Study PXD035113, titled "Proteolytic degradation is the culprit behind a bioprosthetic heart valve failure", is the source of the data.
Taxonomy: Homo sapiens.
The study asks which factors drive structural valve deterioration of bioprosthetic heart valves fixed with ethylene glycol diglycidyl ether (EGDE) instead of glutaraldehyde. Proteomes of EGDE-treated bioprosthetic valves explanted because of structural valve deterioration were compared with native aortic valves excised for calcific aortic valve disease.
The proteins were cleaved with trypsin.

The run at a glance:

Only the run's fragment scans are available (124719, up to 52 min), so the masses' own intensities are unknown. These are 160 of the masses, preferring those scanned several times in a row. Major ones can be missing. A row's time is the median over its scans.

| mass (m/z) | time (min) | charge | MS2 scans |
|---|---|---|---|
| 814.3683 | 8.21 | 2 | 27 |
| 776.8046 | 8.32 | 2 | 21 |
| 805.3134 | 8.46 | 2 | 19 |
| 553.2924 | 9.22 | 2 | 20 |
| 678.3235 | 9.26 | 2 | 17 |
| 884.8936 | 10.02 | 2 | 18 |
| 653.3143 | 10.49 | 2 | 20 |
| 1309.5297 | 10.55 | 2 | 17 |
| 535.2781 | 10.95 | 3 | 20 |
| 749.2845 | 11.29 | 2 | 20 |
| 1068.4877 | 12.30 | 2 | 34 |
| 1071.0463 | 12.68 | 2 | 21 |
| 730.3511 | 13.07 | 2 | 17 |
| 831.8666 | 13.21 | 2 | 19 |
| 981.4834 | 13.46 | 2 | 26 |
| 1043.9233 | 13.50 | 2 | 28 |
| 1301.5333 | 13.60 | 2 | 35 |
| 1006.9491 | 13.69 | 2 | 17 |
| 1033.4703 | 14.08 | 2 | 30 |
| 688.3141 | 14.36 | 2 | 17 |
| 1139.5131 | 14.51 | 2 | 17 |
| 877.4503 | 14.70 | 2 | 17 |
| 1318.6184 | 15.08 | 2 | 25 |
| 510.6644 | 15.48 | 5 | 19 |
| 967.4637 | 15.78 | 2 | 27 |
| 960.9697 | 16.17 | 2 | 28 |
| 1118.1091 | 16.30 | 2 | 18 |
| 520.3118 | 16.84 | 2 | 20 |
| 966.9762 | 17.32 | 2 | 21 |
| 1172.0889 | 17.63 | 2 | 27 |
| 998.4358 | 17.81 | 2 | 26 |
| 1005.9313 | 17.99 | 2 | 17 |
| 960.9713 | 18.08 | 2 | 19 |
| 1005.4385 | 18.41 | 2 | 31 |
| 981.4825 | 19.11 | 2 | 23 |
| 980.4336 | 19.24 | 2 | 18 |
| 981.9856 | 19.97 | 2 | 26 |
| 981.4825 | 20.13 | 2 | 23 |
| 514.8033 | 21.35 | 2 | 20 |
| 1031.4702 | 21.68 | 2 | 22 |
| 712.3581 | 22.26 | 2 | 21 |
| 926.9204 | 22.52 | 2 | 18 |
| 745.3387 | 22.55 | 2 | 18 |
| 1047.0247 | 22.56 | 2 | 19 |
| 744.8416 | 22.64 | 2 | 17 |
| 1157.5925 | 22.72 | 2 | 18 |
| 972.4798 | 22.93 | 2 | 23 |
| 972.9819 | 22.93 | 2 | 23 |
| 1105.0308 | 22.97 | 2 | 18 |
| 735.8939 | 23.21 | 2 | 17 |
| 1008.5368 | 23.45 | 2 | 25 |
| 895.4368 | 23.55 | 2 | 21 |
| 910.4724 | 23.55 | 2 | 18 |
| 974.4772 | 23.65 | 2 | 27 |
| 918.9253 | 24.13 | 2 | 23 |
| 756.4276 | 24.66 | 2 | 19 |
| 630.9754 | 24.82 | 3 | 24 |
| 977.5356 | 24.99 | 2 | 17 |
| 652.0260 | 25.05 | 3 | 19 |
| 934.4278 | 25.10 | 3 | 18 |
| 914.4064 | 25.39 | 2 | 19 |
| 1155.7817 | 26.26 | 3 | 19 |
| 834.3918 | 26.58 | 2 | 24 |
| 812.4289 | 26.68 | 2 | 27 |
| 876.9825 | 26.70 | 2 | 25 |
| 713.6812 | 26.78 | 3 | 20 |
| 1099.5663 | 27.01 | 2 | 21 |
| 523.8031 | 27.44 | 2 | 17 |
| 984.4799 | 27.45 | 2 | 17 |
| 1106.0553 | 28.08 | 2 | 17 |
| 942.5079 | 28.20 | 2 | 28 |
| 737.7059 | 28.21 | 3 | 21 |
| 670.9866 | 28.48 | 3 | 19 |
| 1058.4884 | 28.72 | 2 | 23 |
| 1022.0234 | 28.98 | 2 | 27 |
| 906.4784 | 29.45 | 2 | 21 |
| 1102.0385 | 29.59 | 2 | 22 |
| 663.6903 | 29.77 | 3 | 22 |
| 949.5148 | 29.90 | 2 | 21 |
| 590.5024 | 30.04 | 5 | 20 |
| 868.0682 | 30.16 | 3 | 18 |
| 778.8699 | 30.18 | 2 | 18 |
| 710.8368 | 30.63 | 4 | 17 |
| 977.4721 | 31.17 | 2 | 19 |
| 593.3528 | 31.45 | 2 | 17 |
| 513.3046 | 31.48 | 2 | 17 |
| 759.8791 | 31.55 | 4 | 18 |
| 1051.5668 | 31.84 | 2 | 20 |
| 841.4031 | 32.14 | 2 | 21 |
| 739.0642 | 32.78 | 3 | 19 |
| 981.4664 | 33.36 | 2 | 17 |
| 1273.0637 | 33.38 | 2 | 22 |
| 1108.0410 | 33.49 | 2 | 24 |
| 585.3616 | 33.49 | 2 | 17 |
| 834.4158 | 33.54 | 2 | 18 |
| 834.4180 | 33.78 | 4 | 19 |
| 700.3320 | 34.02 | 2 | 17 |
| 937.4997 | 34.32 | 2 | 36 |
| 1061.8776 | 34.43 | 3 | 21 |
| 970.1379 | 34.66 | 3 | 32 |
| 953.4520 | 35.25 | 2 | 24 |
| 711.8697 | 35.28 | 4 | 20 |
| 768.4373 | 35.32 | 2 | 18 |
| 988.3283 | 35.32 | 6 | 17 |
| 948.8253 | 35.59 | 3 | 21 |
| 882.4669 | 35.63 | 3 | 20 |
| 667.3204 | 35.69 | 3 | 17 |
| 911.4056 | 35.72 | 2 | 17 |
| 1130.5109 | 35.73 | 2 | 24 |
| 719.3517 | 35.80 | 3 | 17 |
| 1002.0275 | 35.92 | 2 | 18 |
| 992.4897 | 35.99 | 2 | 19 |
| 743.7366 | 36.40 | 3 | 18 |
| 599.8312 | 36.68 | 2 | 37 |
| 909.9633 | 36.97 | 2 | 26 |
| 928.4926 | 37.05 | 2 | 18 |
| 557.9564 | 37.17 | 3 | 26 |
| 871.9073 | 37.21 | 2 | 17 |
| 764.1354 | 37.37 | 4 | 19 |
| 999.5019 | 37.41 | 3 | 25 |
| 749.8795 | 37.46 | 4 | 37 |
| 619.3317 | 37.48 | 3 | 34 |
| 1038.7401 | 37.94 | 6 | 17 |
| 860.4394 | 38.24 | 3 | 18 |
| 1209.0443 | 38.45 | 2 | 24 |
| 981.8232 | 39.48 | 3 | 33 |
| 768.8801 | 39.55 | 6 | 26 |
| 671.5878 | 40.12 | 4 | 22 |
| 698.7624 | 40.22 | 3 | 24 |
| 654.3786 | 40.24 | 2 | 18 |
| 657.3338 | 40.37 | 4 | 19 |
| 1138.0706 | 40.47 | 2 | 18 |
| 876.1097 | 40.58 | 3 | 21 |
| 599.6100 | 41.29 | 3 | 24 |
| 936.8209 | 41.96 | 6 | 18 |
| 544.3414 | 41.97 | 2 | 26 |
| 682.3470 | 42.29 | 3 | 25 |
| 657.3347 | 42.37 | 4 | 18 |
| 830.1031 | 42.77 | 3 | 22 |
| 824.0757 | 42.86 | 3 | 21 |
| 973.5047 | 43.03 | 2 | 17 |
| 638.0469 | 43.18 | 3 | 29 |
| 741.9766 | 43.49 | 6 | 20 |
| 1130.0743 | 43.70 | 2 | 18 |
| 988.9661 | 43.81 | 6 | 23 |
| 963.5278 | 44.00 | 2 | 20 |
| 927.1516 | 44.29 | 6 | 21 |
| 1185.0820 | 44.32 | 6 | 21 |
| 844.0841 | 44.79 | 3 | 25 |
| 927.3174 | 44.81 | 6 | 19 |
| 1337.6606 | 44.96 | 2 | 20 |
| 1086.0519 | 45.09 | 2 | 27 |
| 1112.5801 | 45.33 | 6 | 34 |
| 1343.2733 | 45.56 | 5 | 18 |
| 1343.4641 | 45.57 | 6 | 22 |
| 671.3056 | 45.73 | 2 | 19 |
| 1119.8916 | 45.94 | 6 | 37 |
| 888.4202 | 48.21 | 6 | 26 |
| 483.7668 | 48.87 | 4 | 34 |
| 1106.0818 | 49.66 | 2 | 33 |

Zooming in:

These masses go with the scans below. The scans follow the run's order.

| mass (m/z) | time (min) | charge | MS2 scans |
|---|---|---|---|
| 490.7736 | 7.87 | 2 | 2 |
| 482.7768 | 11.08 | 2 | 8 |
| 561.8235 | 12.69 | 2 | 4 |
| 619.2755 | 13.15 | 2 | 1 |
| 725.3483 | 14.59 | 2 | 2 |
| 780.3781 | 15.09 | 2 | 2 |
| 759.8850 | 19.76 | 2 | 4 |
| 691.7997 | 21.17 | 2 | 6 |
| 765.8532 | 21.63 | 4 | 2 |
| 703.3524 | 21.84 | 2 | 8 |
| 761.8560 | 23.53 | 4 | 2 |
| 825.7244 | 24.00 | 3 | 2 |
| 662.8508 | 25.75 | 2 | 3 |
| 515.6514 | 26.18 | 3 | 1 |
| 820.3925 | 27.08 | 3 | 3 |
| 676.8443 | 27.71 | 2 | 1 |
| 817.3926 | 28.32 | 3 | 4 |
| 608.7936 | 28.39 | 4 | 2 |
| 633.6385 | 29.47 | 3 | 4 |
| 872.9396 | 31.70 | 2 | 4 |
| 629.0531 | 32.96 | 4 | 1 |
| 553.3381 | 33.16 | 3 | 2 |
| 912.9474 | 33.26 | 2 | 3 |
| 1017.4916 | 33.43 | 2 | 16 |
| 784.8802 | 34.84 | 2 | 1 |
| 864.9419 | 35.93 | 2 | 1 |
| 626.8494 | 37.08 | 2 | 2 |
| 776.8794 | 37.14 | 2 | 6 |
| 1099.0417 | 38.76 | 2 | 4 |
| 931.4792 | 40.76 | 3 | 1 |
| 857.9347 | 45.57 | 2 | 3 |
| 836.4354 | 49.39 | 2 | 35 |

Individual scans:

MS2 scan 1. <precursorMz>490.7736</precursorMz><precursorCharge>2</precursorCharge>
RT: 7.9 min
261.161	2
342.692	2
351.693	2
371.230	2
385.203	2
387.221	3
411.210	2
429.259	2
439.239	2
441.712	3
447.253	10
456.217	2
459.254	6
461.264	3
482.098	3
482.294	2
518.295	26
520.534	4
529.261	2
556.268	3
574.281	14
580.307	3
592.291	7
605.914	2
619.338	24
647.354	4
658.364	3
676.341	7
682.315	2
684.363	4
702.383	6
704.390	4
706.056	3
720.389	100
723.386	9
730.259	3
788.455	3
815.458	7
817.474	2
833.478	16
First choice: FLTTAK[+57.0215]DK (0.45) or FLTTAKD[+57.0215]K (0.25)
Peak labels for the leading candidate: 261.16: b2 | 351.69: b6-NH3²⁺ | 447.25: y3 | 459.25: TTAK[+57.0215] internal | 518.30: y4 | 619.34: y5 | 702.38: b6-NH3 | 720.39: y6 | 815.46: y7-H2O | 833.48: y7

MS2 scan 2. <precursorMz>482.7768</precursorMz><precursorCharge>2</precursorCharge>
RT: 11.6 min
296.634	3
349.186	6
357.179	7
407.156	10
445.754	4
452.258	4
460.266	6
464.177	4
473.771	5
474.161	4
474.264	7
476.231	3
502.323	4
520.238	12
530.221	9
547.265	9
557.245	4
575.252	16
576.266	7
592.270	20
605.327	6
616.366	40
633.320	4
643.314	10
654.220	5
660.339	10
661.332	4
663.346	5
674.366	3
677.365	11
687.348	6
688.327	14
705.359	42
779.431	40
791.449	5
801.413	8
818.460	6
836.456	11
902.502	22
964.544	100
First choice: K[+57.0215]YNELLK (0.40) or [+57.0215]-KYNELLK (0.35)
Peak labels for the leading candidate: 296.63: b4²⁺ | 349.19: b2 | 357.18: NEL internal | 407.16: YNE internal | 473.77: precursor-H2O²⁺ | 474.26: precursor-NH3²⁺ | 502.32: y4 | 520.24: YNEL internal | 575.25: b4-NH3 | 592.27: b4 | 616.37: y5 | 677.37: a5 | 687.35: b5-H2O | 688.33: b5-NH3 | 705.36: b5 | 779.43: y6 | 801.41: b6-NH3 | 964.54: precursor

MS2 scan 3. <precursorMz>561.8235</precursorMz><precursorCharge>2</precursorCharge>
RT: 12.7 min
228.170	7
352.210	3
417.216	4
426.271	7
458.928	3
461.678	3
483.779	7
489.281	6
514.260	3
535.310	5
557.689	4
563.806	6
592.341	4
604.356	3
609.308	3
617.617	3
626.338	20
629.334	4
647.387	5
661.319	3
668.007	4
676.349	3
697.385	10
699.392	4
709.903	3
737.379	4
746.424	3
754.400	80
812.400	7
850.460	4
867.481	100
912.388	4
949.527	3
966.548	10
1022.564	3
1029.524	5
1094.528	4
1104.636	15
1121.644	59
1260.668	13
First choice: [+57.0215]-VVLGAHNLSR (0.85)
Peak labels: 228.17: a2 | 426.27: b4 | 483.78: y9²⁺ | 489.28: y4 | 609.31: y5-NH3 | 626.34: y5 | 697.39: y6 | 737.38: y7-NH3 | 754.40: y7 | 850.46: y8-NH3 | 867.48: y8 | 949.53: y9-NH3 | 966.55: y9

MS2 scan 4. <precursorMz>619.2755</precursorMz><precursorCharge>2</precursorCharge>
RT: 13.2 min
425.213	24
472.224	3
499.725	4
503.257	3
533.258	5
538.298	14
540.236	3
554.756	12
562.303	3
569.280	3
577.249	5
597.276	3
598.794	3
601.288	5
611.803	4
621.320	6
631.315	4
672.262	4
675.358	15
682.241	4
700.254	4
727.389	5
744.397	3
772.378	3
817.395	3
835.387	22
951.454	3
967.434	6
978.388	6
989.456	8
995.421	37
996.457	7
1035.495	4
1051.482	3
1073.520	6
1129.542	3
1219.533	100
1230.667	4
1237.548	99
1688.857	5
First choice: ELC[+57.0215]C[+57.0215]HLSYR (0.99)
Peak labels: 425.21: y3 | 538.30: y4 | 554.76: y8²⁺ | 672.26: a5 | 675.36: y5 | 682.24: b5-H2O | 700.25: b5 | 835.39: y6 | 978.39: y7-NH3 | 995.42: y7 | 1237.55: precursor

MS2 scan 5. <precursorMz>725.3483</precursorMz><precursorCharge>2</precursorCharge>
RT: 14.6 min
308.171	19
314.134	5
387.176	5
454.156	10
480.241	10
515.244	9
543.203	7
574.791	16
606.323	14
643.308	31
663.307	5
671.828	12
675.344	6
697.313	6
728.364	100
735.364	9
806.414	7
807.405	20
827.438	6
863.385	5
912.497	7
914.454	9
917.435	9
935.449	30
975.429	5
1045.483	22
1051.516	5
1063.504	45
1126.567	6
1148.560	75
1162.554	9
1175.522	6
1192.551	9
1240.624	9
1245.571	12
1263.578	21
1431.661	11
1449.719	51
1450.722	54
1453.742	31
First choice: SVAEQEAEFQSPK (0.99)
Peak labels: 515.24: b5 | 606.32: y5 | 697.31: b7-H2O | 735.36: y6 | 806.41: y7 | 917.44: y8-H2O | 935.45: y8 | 1045.48: y9-H2O | 1063.50: y9 | 1175.52: y10-NH3 | 1192.55: y10 | 1245.57: y11-H2O | 1263.58: y11

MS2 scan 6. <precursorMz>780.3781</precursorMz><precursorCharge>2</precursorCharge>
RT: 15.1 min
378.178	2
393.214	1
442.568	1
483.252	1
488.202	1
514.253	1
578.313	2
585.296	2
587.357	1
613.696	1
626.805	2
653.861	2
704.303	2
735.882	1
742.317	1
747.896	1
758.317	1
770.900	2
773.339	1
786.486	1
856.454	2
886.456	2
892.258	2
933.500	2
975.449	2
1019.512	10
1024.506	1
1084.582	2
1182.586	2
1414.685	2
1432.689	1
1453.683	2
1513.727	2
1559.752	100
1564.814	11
First choice: LRAEDTAVYYC[+57.0215]AK (0.70)
Peak labels: 378.18: y3 | 585.30: b5 | 704.30: y5 | 856.45: b8 | 975.45: y8 | 1019.51: b9 | 1182.59: b10 | 1559.75: precursor

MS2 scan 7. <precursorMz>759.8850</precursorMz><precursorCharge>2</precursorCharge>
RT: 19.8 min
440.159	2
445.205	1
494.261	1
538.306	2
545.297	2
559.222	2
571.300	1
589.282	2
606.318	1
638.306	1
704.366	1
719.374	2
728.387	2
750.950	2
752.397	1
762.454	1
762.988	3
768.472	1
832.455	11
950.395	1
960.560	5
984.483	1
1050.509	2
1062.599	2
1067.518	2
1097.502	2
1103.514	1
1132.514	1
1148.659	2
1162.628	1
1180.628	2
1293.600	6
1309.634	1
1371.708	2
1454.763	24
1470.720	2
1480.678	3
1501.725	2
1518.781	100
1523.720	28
First choice: C[+57.0215]VQ[-17.0265]STKPSLM[+15.9949]IQK (0.40)
Peak labels: 440.16: b4-H2O | 559.22: b5 | 832.46: y7 | 960.56: y8 | 984.48: b9 | 1067.52: b10-CH4SO

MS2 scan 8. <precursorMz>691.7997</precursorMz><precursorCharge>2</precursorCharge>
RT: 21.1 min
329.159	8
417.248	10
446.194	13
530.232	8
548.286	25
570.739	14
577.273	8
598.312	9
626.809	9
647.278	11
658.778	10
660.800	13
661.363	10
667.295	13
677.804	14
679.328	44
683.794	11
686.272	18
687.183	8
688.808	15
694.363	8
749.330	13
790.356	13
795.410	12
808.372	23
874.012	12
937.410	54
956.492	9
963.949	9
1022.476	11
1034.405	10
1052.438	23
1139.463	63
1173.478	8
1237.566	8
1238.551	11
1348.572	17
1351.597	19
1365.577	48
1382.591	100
First choice: GSVSDEEMMELR (0.99)
Peak labels: 417.25: y3 | 446.19: b5 | 548.29: y4 | 679.33: y5 | 686.27: b7-H2O | 790.36: y6-H2O | 808.37: y6 | 937.41: y7 | 1052.44: y8 | 1139.46: y9 | 1238.55: y10 | 1382.59: precursor

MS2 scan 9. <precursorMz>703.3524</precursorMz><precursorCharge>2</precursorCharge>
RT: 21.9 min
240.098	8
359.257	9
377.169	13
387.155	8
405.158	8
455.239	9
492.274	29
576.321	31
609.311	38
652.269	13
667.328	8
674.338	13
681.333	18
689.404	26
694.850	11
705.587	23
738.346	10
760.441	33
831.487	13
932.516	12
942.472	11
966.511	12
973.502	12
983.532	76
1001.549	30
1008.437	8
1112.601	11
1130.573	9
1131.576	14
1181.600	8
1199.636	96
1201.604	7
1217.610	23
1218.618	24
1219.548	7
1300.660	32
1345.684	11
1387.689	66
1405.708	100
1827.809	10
First choice: STSES[-18.0106]TAALGC[+57.0215]LVK (0.80) or STSEST[-18.0106]AALGC[+57.0215]LVK (0.05)
Peak labels for the leading candidate: 377.17: a4 | 387.16: b4-H2O | 405.16: b4 | 492.27: y10-H2O²⁺ | 576.32: y5 | 609.31: y12²⁺ | 689.40: y6 | 694.85: precursor-NH3²⁺ | 760.44: y7 | 831.49: y8 | 932.52: y9 | 983.53: y10-H2O | 1001.55: y10 | 1130.57: y11 | 1217.61: y12 | 1218.62: y12 isotope | 1300.66: y13-H2O | 1405.71: precursor

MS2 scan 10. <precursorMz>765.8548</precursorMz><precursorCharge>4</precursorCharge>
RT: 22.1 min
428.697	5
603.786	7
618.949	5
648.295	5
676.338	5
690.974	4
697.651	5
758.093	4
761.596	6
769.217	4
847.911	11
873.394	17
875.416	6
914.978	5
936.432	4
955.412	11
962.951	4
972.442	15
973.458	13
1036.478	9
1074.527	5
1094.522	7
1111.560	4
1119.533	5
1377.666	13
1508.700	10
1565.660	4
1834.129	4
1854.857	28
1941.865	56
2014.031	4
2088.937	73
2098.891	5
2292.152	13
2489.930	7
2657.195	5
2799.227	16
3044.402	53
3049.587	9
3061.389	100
First choice: SRW[+15.9949]QQGNVFSC[+57.0215]SVMHEALHNHYTQK (0.35)
Peak labels: 603.79: b10²⁺ | 618.95: y15³⁺ | 676.34: y5 | 761.60: precursor-NH3⁴⁺ | 847.91: y14²⁺ | 873.39: b7 | 1094.52: y18²⁺ | 1111.56: y9 | 1119.53: b9 | 1377.67: y11 | 1508.70: y12 | 1854.86: y15 | 1941.87: y16 | 2088.94: y17 | 2799.23: y23-H2O

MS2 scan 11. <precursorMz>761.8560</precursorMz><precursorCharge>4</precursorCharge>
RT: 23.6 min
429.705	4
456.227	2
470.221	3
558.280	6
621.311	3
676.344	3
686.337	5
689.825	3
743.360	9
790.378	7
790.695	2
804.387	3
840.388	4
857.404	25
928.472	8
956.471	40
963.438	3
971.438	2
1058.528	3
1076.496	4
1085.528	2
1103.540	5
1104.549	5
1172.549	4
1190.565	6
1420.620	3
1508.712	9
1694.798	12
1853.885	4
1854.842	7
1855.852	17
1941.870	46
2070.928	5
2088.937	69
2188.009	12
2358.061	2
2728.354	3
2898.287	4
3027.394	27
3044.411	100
First choice: SRWQQGNVFSC[+57.0215]SVMHEALHNHYTQK (0.99)
Peak labels: 470.22: b8-NH3²⁺ | 558.28: b4 | 676.34: y5 | 686.34: b5 | 743.36: b6 | 790.38: y6 | 804.39: y13²⁺ | 857.40: b7 | 928.47: a8 | 956.47: b8 | 971.44: y16²⁺ | 1085.53: b9-H2O | 1103.54: b9 | 1104.55: b9 isotope | 1172.55: b10-H2O | 1190.57: b10 | 1420.62: b12-NH3 | 1508.71: y12 | 1694.80: y14 | 1854.84: y15 | 1941.87: y16 | 2070.93: y17-H2O | 2088.94: y17 | 2188.01: y18 | 2898.29: b24 | 3044.41: precursor

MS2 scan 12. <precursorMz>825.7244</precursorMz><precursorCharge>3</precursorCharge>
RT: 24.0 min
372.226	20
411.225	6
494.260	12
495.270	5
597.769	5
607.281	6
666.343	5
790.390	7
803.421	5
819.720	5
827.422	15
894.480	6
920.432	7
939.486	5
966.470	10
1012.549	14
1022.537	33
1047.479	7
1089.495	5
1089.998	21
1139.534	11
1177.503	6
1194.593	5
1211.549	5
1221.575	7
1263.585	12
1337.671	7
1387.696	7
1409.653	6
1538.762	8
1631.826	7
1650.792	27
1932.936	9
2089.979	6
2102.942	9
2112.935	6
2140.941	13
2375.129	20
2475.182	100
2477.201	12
First choice: TPVSC[+57.0215]FNIQM[+15.9949]C[+57.0215]VGATGHNIPQK (0.60)
Peak labels: 372.23: y3 | 819.72: precursor-H2O³⁺ | 894.48: y8 | 1022.54: y10 | 1047.48: b9 | 1089.50: y19²⁺ | 1177.50: b10-NH3

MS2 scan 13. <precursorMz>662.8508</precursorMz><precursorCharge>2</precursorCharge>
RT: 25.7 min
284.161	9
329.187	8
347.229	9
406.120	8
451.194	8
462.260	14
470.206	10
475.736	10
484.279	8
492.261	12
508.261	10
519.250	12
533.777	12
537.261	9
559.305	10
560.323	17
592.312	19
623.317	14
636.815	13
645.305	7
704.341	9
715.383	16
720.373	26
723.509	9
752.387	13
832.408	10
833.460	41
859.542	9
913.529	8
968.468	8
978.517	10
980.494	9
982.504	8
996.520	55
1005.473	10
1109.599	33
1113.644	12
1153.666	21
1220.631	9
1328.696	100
First choice: NTLYLQMNSLK (0.99)
Peak labels: 329.19: b3 | 347.23: y3 | 592.31: y5 | 715.38: b6-H2O | 720.37: y6 | 833.46: y7 | 978.52: y8-H2O | 996.52: y8 | 1109.60: y9

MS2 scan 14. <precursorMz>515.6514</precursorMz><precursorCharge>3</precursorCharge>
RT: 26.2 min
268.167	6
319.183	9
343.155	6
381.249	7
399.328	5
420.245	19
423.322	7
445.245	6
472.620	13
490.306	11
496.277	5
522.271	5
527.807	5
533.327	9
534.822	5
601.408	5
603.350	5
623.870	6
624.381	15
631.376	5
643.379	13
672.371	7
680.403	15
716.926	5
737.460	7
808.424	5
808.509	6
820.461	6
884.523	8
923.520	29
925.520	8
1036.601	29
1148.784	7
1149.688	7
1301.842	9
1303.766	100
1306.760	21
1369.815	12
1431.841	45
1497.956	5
First choice: LKGPLLN[+0.9840]KFLTTAK (0.99)
Peak labels: 268.17: GPL internal | 381.25: GPLL internal | 420.25: y4 | 490.31: KFLT internal | 533.33: y5 | 623.87: y11²⁺ | 643.38: y12-H2O²⁺ | 680.40: y6 | 737.46: b7 | 923.52: y8 | 1036.60: y9 | 1149.69: y10 | 1303.77: y12 | 1431.84: y13

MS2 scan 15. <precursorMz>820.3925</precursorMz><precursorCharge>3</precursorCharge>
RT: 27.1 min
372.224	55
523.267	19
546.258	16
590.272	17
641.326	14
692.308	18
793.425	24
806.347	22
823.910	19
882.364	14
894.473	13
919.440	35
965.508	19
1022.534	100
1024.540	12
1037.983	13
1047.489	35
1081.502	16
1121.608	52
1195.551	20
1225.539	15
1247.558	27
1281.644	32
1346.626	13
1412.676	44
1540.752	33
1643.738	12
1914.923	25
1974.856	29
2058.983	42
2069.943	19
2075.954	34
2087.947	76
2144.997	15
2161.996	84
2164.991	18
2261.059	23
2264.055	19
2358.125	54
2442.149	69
First choice: TPVSC[+57.0215]FNIQMC[+57.0215]VGATGHNIPQK (0.99)
Peak labels: 372.22: y3 | 641.33: y12²⁺ | 692.31: b6 | 793.43: y7 | 806.35: b7 | 894.47: y8 | 919.44: b8 | 965.51: y9 | 1022.53: y10 | 1037.98: y18²⁺ | 1047.49: b9 | 1081.50: y19²⁺ | 1121.61: y11 | 1281.64: y12 | 1412.68: y13 | 1540.75: y14 | 1914.92: y17 | 1974.86: b18 | 2069.94: b19-H2O | 2087.95: b19 | 2145.00: y19-NH3 | 2162.00: y19 | 2261.06: y20 | 2358.13: y21

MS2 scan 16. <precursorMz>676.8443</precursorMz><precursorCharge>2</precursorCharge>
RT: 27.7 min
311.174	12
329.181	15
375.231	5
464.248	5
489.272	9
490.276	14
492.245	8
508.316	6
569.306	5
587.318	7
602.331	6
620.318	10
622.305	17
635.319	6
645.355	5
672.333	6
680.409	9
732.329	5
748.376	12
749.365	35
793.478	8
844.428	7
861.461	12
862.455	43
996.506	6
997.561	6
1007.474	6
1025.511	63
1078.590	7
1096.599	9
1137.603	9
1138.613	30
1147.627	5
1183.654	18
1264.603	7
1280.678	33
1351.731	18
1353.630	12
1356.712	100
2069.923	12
Against scan 13, the neutral mass is about 27.99 Da heavier. Recurring here: scan 13's b3. Moved by the same mass: that scan's y6 to 748.38, y7 to 861.46, y9 to 1137.60.
First choice: NTLYLQMNS[+27.9949]LK (0.80) or NTLYLQMNSLK[+27.9949] (0.10)
Peak labels for the leading candidate: 311.17: b3-H2O | 329.18: b3 | 375.23: y3 | 489.27: y4 | 492.25: b4 | 569.31: y9²⁺ | 587.32: b5-H2O | 620.32: y5 | 748.38: y6 | 844.43: y7-NH3 | 861.46: y7 | 1007.47: y8-NH3 | 1137.60: y9

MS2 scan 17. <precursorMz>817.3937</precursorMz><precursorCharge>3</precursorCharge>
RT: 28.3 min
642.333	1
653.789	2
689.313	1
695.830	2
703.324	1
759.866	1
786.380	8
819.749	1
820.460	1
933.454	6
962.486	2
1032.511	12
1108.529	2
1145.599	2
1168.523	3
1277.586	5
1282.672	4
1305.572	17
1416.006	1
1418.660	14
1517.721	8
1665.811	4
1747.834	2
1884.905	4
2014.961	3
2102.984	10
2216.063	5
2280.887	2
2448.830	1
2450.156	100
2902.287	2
First choice: AYISMHSYSQHIVFPYSYTR (0.99)
Peak labels: 689.31: y5 | 703.32: b6 | 786.38: y6 | 933.45: y7 | 1032.51: y8 | 1108.53: y18²⁺ | 1145.60: y9 | 1168.52: b10 | 1282.67: y10 | 1305.57: b11 | 1418.66: b12 | 1517.72: b13 | 1747.83: y14 | 1884.91: y15 | 2102.98: y17 | 2216.06: y18 | 2450.16: precursor

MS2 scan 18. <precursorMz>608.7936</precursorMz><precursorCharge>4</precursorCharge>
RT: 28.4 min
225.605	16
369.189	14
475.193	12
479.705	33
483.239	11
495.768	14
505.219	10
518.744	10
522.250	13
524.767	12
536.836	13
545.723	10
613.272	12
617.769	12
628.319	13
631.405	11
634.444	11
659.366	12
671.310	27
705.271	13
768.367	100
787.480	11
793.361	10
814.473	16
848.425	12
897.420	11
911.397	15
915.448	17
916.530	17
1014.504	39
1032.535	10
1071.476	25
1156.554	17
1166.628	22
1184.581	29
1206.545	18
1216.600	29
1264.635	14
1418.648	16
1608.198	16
First choice: AYISMHSYSQHIVFPYSYT[-18.0106]R (0.20) or AYISMHSYSQHIVFPYS[-18.0106]YTR (0.15)
Peak labels for the leading candidate: 475.19: HSYS internal | 671.31: y5 | 768.37: y6 | 897.42: y7-H2O | 915.45: y7 | 1014.50: y8 | 1264.64: y10 | 1418.65: b12

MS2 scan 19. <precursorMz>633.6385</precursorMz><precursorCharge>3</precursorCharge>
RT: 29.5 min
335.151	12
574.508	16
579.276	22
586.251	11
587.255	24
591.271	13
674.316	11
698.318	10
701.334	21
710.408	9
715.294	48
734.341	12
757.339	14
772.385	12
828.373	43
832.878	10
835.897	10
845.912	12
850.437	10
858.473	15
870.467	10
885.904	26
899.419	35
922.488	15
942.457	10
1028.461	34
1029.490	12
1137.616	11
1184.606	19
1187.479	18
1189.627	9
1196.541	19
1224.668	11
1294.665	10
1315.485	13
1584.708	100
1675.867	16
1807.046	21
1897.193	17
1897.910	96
First choice: KWAWEAVEALENHC[+57.0215]R (0.99)
Peak labels: 335.15: y2 | 586.25: y4 | 591.27: y10-NH3²⁺ | 701.33: b5 | 715.29: y5 | 757.34: y12²⁺ | 772.39: b6 | 828.37: y6 | 885.90: y14²⁺ | 899.42: y7 | 1028.46: y8 | 1184.61: b10 | 1584.71: y13

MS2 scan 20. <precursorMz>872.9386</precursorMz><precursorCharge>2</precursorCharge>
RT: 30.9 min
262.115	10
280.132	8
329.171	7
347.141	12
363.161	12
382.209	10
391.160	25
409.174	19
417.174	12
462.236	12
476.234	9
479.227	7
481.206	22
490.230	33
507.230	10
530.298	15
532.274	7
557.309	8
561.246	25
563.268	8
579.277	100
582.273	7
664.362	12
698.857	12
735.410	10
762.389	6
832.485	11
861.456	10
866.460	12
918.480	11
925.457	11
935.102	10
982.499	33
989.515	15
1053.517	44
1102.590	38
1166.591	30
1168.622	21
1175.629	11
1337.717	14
First choice: [+57.0215]-SYTVAIAGYALAQM[+15.9949]GR (0.40)
Peak labels: 280.13: a2 | 347.14: AQM[+15.9949] internal | 391.16: b3-H2O | 409.17: b3 | 490.23: b4-H2O | 507.23: y4 | 561.25: y5-NH3 | 579.28: b5 | 762.39: y7 | 861.46: y8-CH4SO | 918.48: y9-CH4SO | 925.46: y8 | 989.52: y10-CH4SO | 1053.52: y10 | 1166.59: y11

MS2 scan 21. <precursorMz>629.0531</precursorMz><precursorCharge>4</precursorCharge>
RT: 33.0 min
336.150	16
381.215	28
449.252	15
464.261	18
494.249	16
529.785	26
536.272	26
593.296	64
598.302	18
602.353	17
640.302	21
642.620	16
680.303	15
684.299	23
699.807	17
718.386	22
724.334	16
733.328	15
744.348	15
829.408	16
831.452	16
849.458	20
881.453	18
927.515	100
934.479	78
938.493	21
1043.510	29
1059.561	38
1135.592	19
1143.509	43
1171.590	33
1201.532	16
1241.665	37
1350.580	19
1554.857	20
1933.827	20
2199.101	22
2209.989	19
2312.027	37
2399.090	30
First choice: IAMEFNHLYHWHPLMPDSFK (0.90)
Peak labels: 381.22: y3 | 536.27: y9²⁺ | 593.30: y5 | 724.33: y6 | 934.48: y8 | 2312.03: y18-NH3

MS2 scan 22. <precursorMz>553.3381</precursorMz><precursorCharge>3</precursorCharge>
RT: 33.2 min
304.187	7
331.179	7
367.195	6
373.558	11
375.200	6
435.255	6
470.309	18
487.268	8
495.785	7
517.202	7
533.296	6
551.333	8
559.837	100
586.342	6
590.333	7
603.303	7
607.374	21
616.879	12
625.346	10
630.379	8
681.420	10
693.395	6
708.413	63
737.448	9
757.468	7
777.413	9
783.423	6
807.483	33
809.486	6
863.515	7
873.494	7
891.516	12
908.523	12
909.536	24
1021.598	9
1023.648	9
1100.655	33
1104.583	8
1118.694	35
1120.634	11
First choice: ALLEIPLTVTHPVVR (0.99)
Peak labels: 304.19: y5²⁺ | 470.31: y4 | 559.84: y10²⁺ | 590.33: y5-NH3 | 607.37: y5 | 708.41: y6 | 737.45: y13²⁺ | 807.48: y7 | 891.52: y8-NH3 | 908.52: y8 | 1100.66: y10-H2O

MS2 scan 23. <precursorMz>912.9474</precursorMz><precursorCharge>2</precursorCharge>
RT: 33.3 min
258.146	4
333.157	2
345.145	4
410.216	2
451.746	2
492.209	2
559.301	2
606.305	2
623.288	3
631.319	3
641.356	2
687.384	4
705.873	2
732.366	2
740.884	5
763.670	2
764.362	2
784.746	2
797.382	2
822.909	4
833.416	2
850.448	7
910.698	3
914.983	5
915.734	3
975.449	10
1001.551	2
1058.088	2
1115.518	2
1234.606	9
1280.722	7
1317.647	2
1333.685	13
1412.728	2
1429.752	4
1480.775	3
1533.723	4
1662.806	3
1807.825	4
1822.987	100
First choice: YKPFSQVPTGEVFYY (0.85)
Peak labels: 345.15: y2 | 492.21: y3 | 732.37: b13-NH3²⁺ | 740.88: b13²⁺ | 822.91: y14-NH3²⁺ | 833.42: b7-NH3 | 850.45: b7 | 975.45: y8 | 1234.61: b11 | 1333.69: b12 | 1480.78: b13 | 1533.72: y13

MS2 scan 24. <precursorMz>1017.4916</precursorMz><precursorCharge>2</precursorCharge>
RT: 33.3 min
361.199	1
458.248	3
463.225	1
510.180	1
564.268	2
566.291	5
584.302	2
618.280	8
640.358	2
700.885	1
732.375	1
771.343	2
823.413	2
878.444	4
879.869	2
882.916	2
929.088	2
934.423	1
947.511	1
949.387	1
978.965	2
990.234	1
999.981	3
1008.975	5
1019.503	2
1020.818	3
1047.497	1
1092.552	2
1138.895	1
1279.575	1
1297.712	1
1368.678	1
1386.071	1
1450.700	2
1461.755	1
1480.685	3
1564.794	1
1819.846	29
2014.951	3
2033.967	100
First choice: TLGPSQEETGGVFLC[+57.0215]PWR (0.90)
Peak labels: 361.20: y2 | 458.25: y3 | 566.29: b6-H2O | 584.30: b6 | 618.28: y4 | 878.44: y6 | 1008.98: precursor-NH3²⁺ | 1450.70: y12 | 1819.85: y16 | 2033.97: precursor

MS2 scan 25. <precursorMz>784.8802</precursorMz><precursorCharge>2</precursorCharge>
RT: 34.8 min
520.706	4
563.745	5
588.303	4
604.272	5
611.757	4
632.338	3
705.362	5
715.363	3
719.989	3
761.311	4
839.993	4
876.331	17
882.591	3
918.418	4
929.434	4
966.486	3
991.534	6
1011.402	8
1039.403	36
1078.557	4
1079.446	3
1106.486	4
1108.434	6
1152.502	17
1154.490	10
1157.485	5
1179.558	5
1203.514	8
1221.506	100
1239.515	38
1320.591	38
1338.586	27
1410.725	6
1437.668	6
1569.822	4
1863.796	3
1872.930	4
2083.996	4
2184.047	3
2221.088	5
First choice: RM[+15.9949]PC[+57.0215]AEDYLSVVL (0.75) or RMP[+15.9949]C[+57.0215]AEDYLSVVL (0.25)
Peak labels for the leading candidate: 611.76: b10-NH3²⁺ | 761.31: b6 | 876.33: b7 | 1011.40: a8 | 1039.40: b8 | 1152.50: b9 | 1221.51: b10-H2O | 1239.52: b10 | 1320.59: b11-H2O | 1338.59: b11 | 1437.67: b12

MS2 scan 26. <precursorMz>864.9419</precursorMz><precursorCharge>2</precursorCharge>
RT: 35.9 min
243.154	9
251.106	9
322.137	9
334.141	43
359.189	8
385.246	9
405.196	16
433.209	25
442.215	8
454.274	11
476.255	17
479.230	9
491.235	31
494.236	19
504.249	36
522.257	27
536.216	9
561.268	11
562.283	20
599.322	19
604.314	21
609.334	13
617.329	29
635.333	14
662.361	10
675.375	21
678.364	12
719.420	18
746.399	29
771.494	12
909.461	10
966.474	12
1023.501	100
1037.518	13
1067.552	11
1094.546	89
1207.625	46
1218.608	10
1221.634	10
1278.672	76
First choice: unassigned

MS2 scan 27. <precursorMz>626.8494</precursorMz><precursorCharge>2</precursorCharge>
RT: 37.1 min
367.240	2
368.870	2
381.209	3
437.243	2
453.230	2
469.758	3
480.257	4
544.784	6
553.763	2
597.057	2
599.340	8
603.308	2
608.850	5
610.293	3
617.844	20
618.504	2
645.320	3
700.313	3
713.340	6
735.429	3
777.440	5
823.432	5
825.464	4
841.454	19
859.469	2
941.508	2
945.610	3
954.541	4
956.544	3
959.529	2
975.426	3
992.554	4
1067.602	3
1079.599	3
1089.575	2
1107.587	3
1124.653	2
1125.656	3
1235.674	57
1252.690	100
First choice: QGLLPVLESFK, carrying a sodium ion in place of a proton (+21.982 Da) at an undetermined site (0.90)
Peak labels: 381.21: y3 | 617.84: precursor-H2O²⁺ | 645.32: y5 | 823.43: y7-H2O | 841.45: y7 | 941.51: b9-H2O | 954.54: y8 | 959.53: b9 | 1067.60: y9 | 1089.58: b10-NH3 | 1107.59: y10-NH3 | 1124.65: y10

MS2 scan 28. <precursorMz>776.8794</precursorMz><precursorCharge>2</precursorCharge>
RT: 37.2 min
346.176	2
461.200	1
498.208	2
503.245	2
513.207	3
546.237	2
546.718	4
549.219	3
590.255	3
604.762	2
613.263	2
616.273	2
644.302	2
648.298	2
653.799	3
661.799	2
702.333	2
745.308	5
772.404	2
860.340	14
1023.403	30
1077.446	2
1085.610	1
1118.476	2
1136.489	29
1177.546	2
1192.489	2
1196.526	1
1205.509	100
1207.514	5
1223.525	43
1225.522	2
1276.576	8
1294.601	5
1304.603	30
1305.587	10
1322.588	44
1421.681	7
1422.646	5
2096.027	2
First choice: RMPC[+57.0215]AEDYLSVVL (0.99)
Peak labels: 616.27: b5 | 661.80: b11²⁺ | 702.33: b12-H2O²⁺ | 745.31: b6 | 860.34: b7 | 1023.40: b8 | 1118.48: b9-H2O | 1136.49: b9 | 1205.51: b10-H2O | 1223.53: b10 | 1294.60: a11 | 1322.59: b11

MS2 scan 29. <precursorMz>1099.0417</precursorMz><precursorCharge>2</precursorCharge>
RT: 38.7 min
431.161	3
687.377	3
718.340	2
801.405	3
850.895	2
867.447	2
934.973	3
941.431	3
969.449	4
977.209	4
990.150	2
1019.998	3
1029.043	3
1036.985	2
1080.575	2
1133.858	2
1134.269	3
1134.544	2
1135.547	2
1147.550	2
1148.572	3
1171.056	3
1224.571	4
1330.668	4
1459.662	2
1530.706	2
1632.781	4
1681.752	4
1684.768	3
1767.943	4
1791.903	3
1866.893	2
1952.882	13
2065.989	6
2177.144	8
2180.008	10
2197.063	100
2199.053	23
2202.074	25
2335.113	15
First choice: WEDPGKQLYNVEATSYALL (0.75)
Peak labels: 431.16: b3 | 850.90: b15-H2O²⁺ | 867.45: y8 | 941.43: b16²⁺ | 1080.58: y10 | 1330.67: b11 | 1459.66: b12 | 1530.71: b13 | 1952.88: b17 | 2065.99: b18

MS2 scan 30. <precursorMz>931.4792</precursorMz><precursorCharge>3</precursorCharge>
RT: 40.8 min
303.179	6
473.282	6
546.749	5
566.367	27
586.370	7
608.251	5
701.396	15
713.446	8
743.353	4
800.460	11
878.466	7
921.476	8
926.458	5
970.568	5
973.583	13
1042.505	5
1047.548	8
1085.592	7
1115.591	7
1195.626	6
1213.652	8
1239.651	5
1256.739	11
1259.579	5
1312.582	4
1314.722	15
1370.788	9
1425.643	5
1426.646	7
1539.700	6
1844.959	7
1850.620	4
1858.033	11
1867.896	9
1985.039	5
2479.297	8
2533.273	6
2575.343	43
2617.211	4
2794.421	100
First choice: LQYFGQALSGGQDLTQDGLVDLAVGAR (0.90)
Peak labels: 303.18: y3 | 473.28: y5 | 586.37: y6 | 701.40: y7 | 800.46: y8 | 921.48: b8 | 970.57: y10 | 1085.59: y11 | 1195.63: y12-H2O | 1213.65: y12 | 1314.72: y13 | 1985.04: y20 | 2533.27: y25-H2O

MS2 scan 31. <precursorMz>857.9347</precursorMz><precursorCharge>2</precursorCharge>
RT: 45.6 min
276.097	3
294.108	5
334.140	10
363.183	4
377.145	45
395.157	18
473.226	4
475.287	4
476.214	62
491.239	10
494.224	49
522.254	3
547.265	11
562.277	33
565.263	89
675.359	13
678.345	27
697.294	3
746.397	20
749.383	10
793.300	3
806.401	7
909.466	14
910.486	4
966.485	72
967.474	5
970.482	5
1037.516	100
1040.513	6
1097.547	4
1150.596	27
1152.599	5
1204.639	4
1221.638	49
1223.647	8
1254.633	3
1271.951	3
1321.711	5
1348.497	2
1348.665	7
First choice: [+43.0058]-SYTVAIAGYALAQMGR (0.90)
Peak labels: 276.10: b2-H2O | 294.11: b2 | 363.18: y3 | 377.15: b3-H2O | 395.16: b3 | 473.23: y4-H2O | 476.21: b4-H2O | 491.24: y4 | 494.22: b4 | 562.28: y5 | 565.26: b5 | 675.36: y6 | 678.35: b6 | 746.40: y7 | 749.38: b7 | 806.40: b8 | 909.47: y8 | 966.49: y9 | 1037.52: y10 | 1040.51: b10 | 1150.60: y11 | 1221.64: y12

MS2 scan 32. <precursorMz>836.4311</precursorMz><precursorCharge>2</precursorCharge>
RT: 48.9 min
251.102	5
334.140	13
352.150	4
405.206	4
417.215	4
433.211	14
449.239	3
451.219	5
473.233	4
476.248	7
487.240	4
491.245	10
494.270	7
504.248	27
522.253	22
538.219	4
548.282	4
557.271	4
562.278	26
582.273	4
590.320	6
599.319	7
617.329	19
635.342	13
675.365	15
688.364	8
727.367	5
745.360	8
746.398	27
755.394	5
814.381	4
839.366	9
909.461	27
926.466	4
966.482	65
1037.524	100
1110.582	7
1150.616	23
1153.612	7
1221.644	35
Compared with scan 31, this peptide measures about 43.01 Da lighter. Shared peaks include scan 31's y5, y6, y7, y8, y9, y10, y11 and y12. Shifted by that mass: scan 31's b2 to 251.10, b3 to 352.15, b4 to 451.22, b5 to 522.25, b6 to 635.34.
First choice: SYTVAIAGYALAQMGR (0.99)
Peak labels: 251.10: b2 | 334.14: b3-H2O | 352.15: b3 | 433.21: b4-H2O | 451.22: b4 | 473.23: y4-H2O | 491.25: y4 | 504.25: b5-H2O | 522.25: b5 | 562.28: y5 | 617.33: b6-H2O | 635.34: b6 | 675.37: y6 | 688.36: b7-H2O | 746.40: y7 | 909.46: y8 | 926.47: b9 | 966.48: y9 | 1037.52: y10 | 1110.58: b11 | 1150.62: y11 | 1221.64: y12

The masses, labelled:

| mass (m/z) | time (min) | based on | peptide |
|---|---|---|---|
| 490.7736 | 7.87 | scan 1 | FLTTAK[+57.0215]DK (only a guess) |
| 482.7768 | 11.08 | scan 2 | K[+57.0215]YNELLK (only a guess) |
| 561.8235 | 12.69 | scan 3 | [+57.0215]-VVLGAHNLSR |
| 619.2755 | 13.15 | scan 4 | ELC[+57.0215]C[+57.0215]HLSYR |
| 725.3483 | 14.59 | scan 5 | SVAEQEAEFQSPK |
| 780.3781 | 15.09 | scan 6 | LRAEDTAVYYC[+57.0215]AK (uncertain) |
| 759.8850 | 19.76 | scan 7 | C[+57.0215]VQ[-17.0265]STKPSLM[+15.9949]IQK (only a guess) |
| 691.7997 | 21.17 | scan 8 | GSVSDEEMMELR |
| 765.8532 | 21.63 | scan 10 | SRW[+15.9949]QQGNVFSC[+57.0215]SVMHEALHNHYTQK (only a guess) |
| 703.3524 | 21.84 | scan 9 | STSES[-18.0106]TAALGC[+57.0215]LVK (site uncertain) |
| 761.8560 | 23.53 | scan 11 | SRWQQGNVFSC[+57.0215]SVMHEALHNHYTQK |
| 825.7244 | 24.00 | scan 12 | TPVSC[+57.0215]FNIQM[+15.9949]C[+57.0215]VGATGHNIPQK (uncertain) |
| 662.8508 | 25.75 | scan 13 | NTLYLQMNSLK |
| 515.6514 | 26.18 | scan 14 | LKGPLLN[+0.9840]KFLTTAK |
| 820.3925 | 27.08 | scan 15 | TPVSC[+57.0215]FNIQMC[+57.0215]VGATGHNIPQK |
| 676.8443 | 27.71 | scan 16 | NTLYLQMNS[+27.9949]LK (site uncertain) |
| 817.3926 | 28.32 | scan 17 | AYISMHSYSQHIVFPYSYTR |
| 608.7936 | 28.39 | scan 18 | AYISMHSYSQHIVFPYSYT[-18.0106]R (only a guess) |
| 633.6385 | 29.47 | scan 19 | KWAWEAVEALENHC[+57.0215]R |
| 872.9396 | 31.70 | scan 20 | [+57.0215]-SYTVAIAGYALAQM[+15.9949]GR (only a guess) |
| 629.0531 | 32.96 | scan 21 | IAMEFNHLYHWHPLMPDSFK |
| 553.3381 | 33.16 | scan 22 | ALLEIPLTVTHPVVR |
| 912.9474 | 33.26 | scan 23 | YKPFSQVPTGEVFYY |
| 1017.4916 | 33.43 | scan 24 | TLGPSQEETGGVFLC[+57.0215]PWR |
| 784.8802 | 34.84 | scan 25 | RM[+15.9949]PC[+57.0215]AEDYLSVVL (site uncertain) |
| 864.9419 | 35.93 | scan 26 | unknown |
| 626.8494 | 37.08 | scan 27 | QGLLPVLESFK, carrying a sodium ion in place of a proton (+21.982 Da) at an undetermined site |
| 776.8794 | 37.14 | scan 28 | RMPC[+57.0215]AEDYLSVVL |
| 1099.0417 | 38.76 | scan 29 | WEDPGKQLYNVEATSYALL (uncertain) |
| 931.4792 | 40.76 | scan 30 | LQYFGQALSGGQDLTQDGLVDLAVGAR |
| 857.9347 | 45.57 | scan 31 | [+43.0058]-SYTVAIAGYALAQMGR |
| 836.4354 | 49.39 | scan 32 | SYTVAIAGYALAQMGR |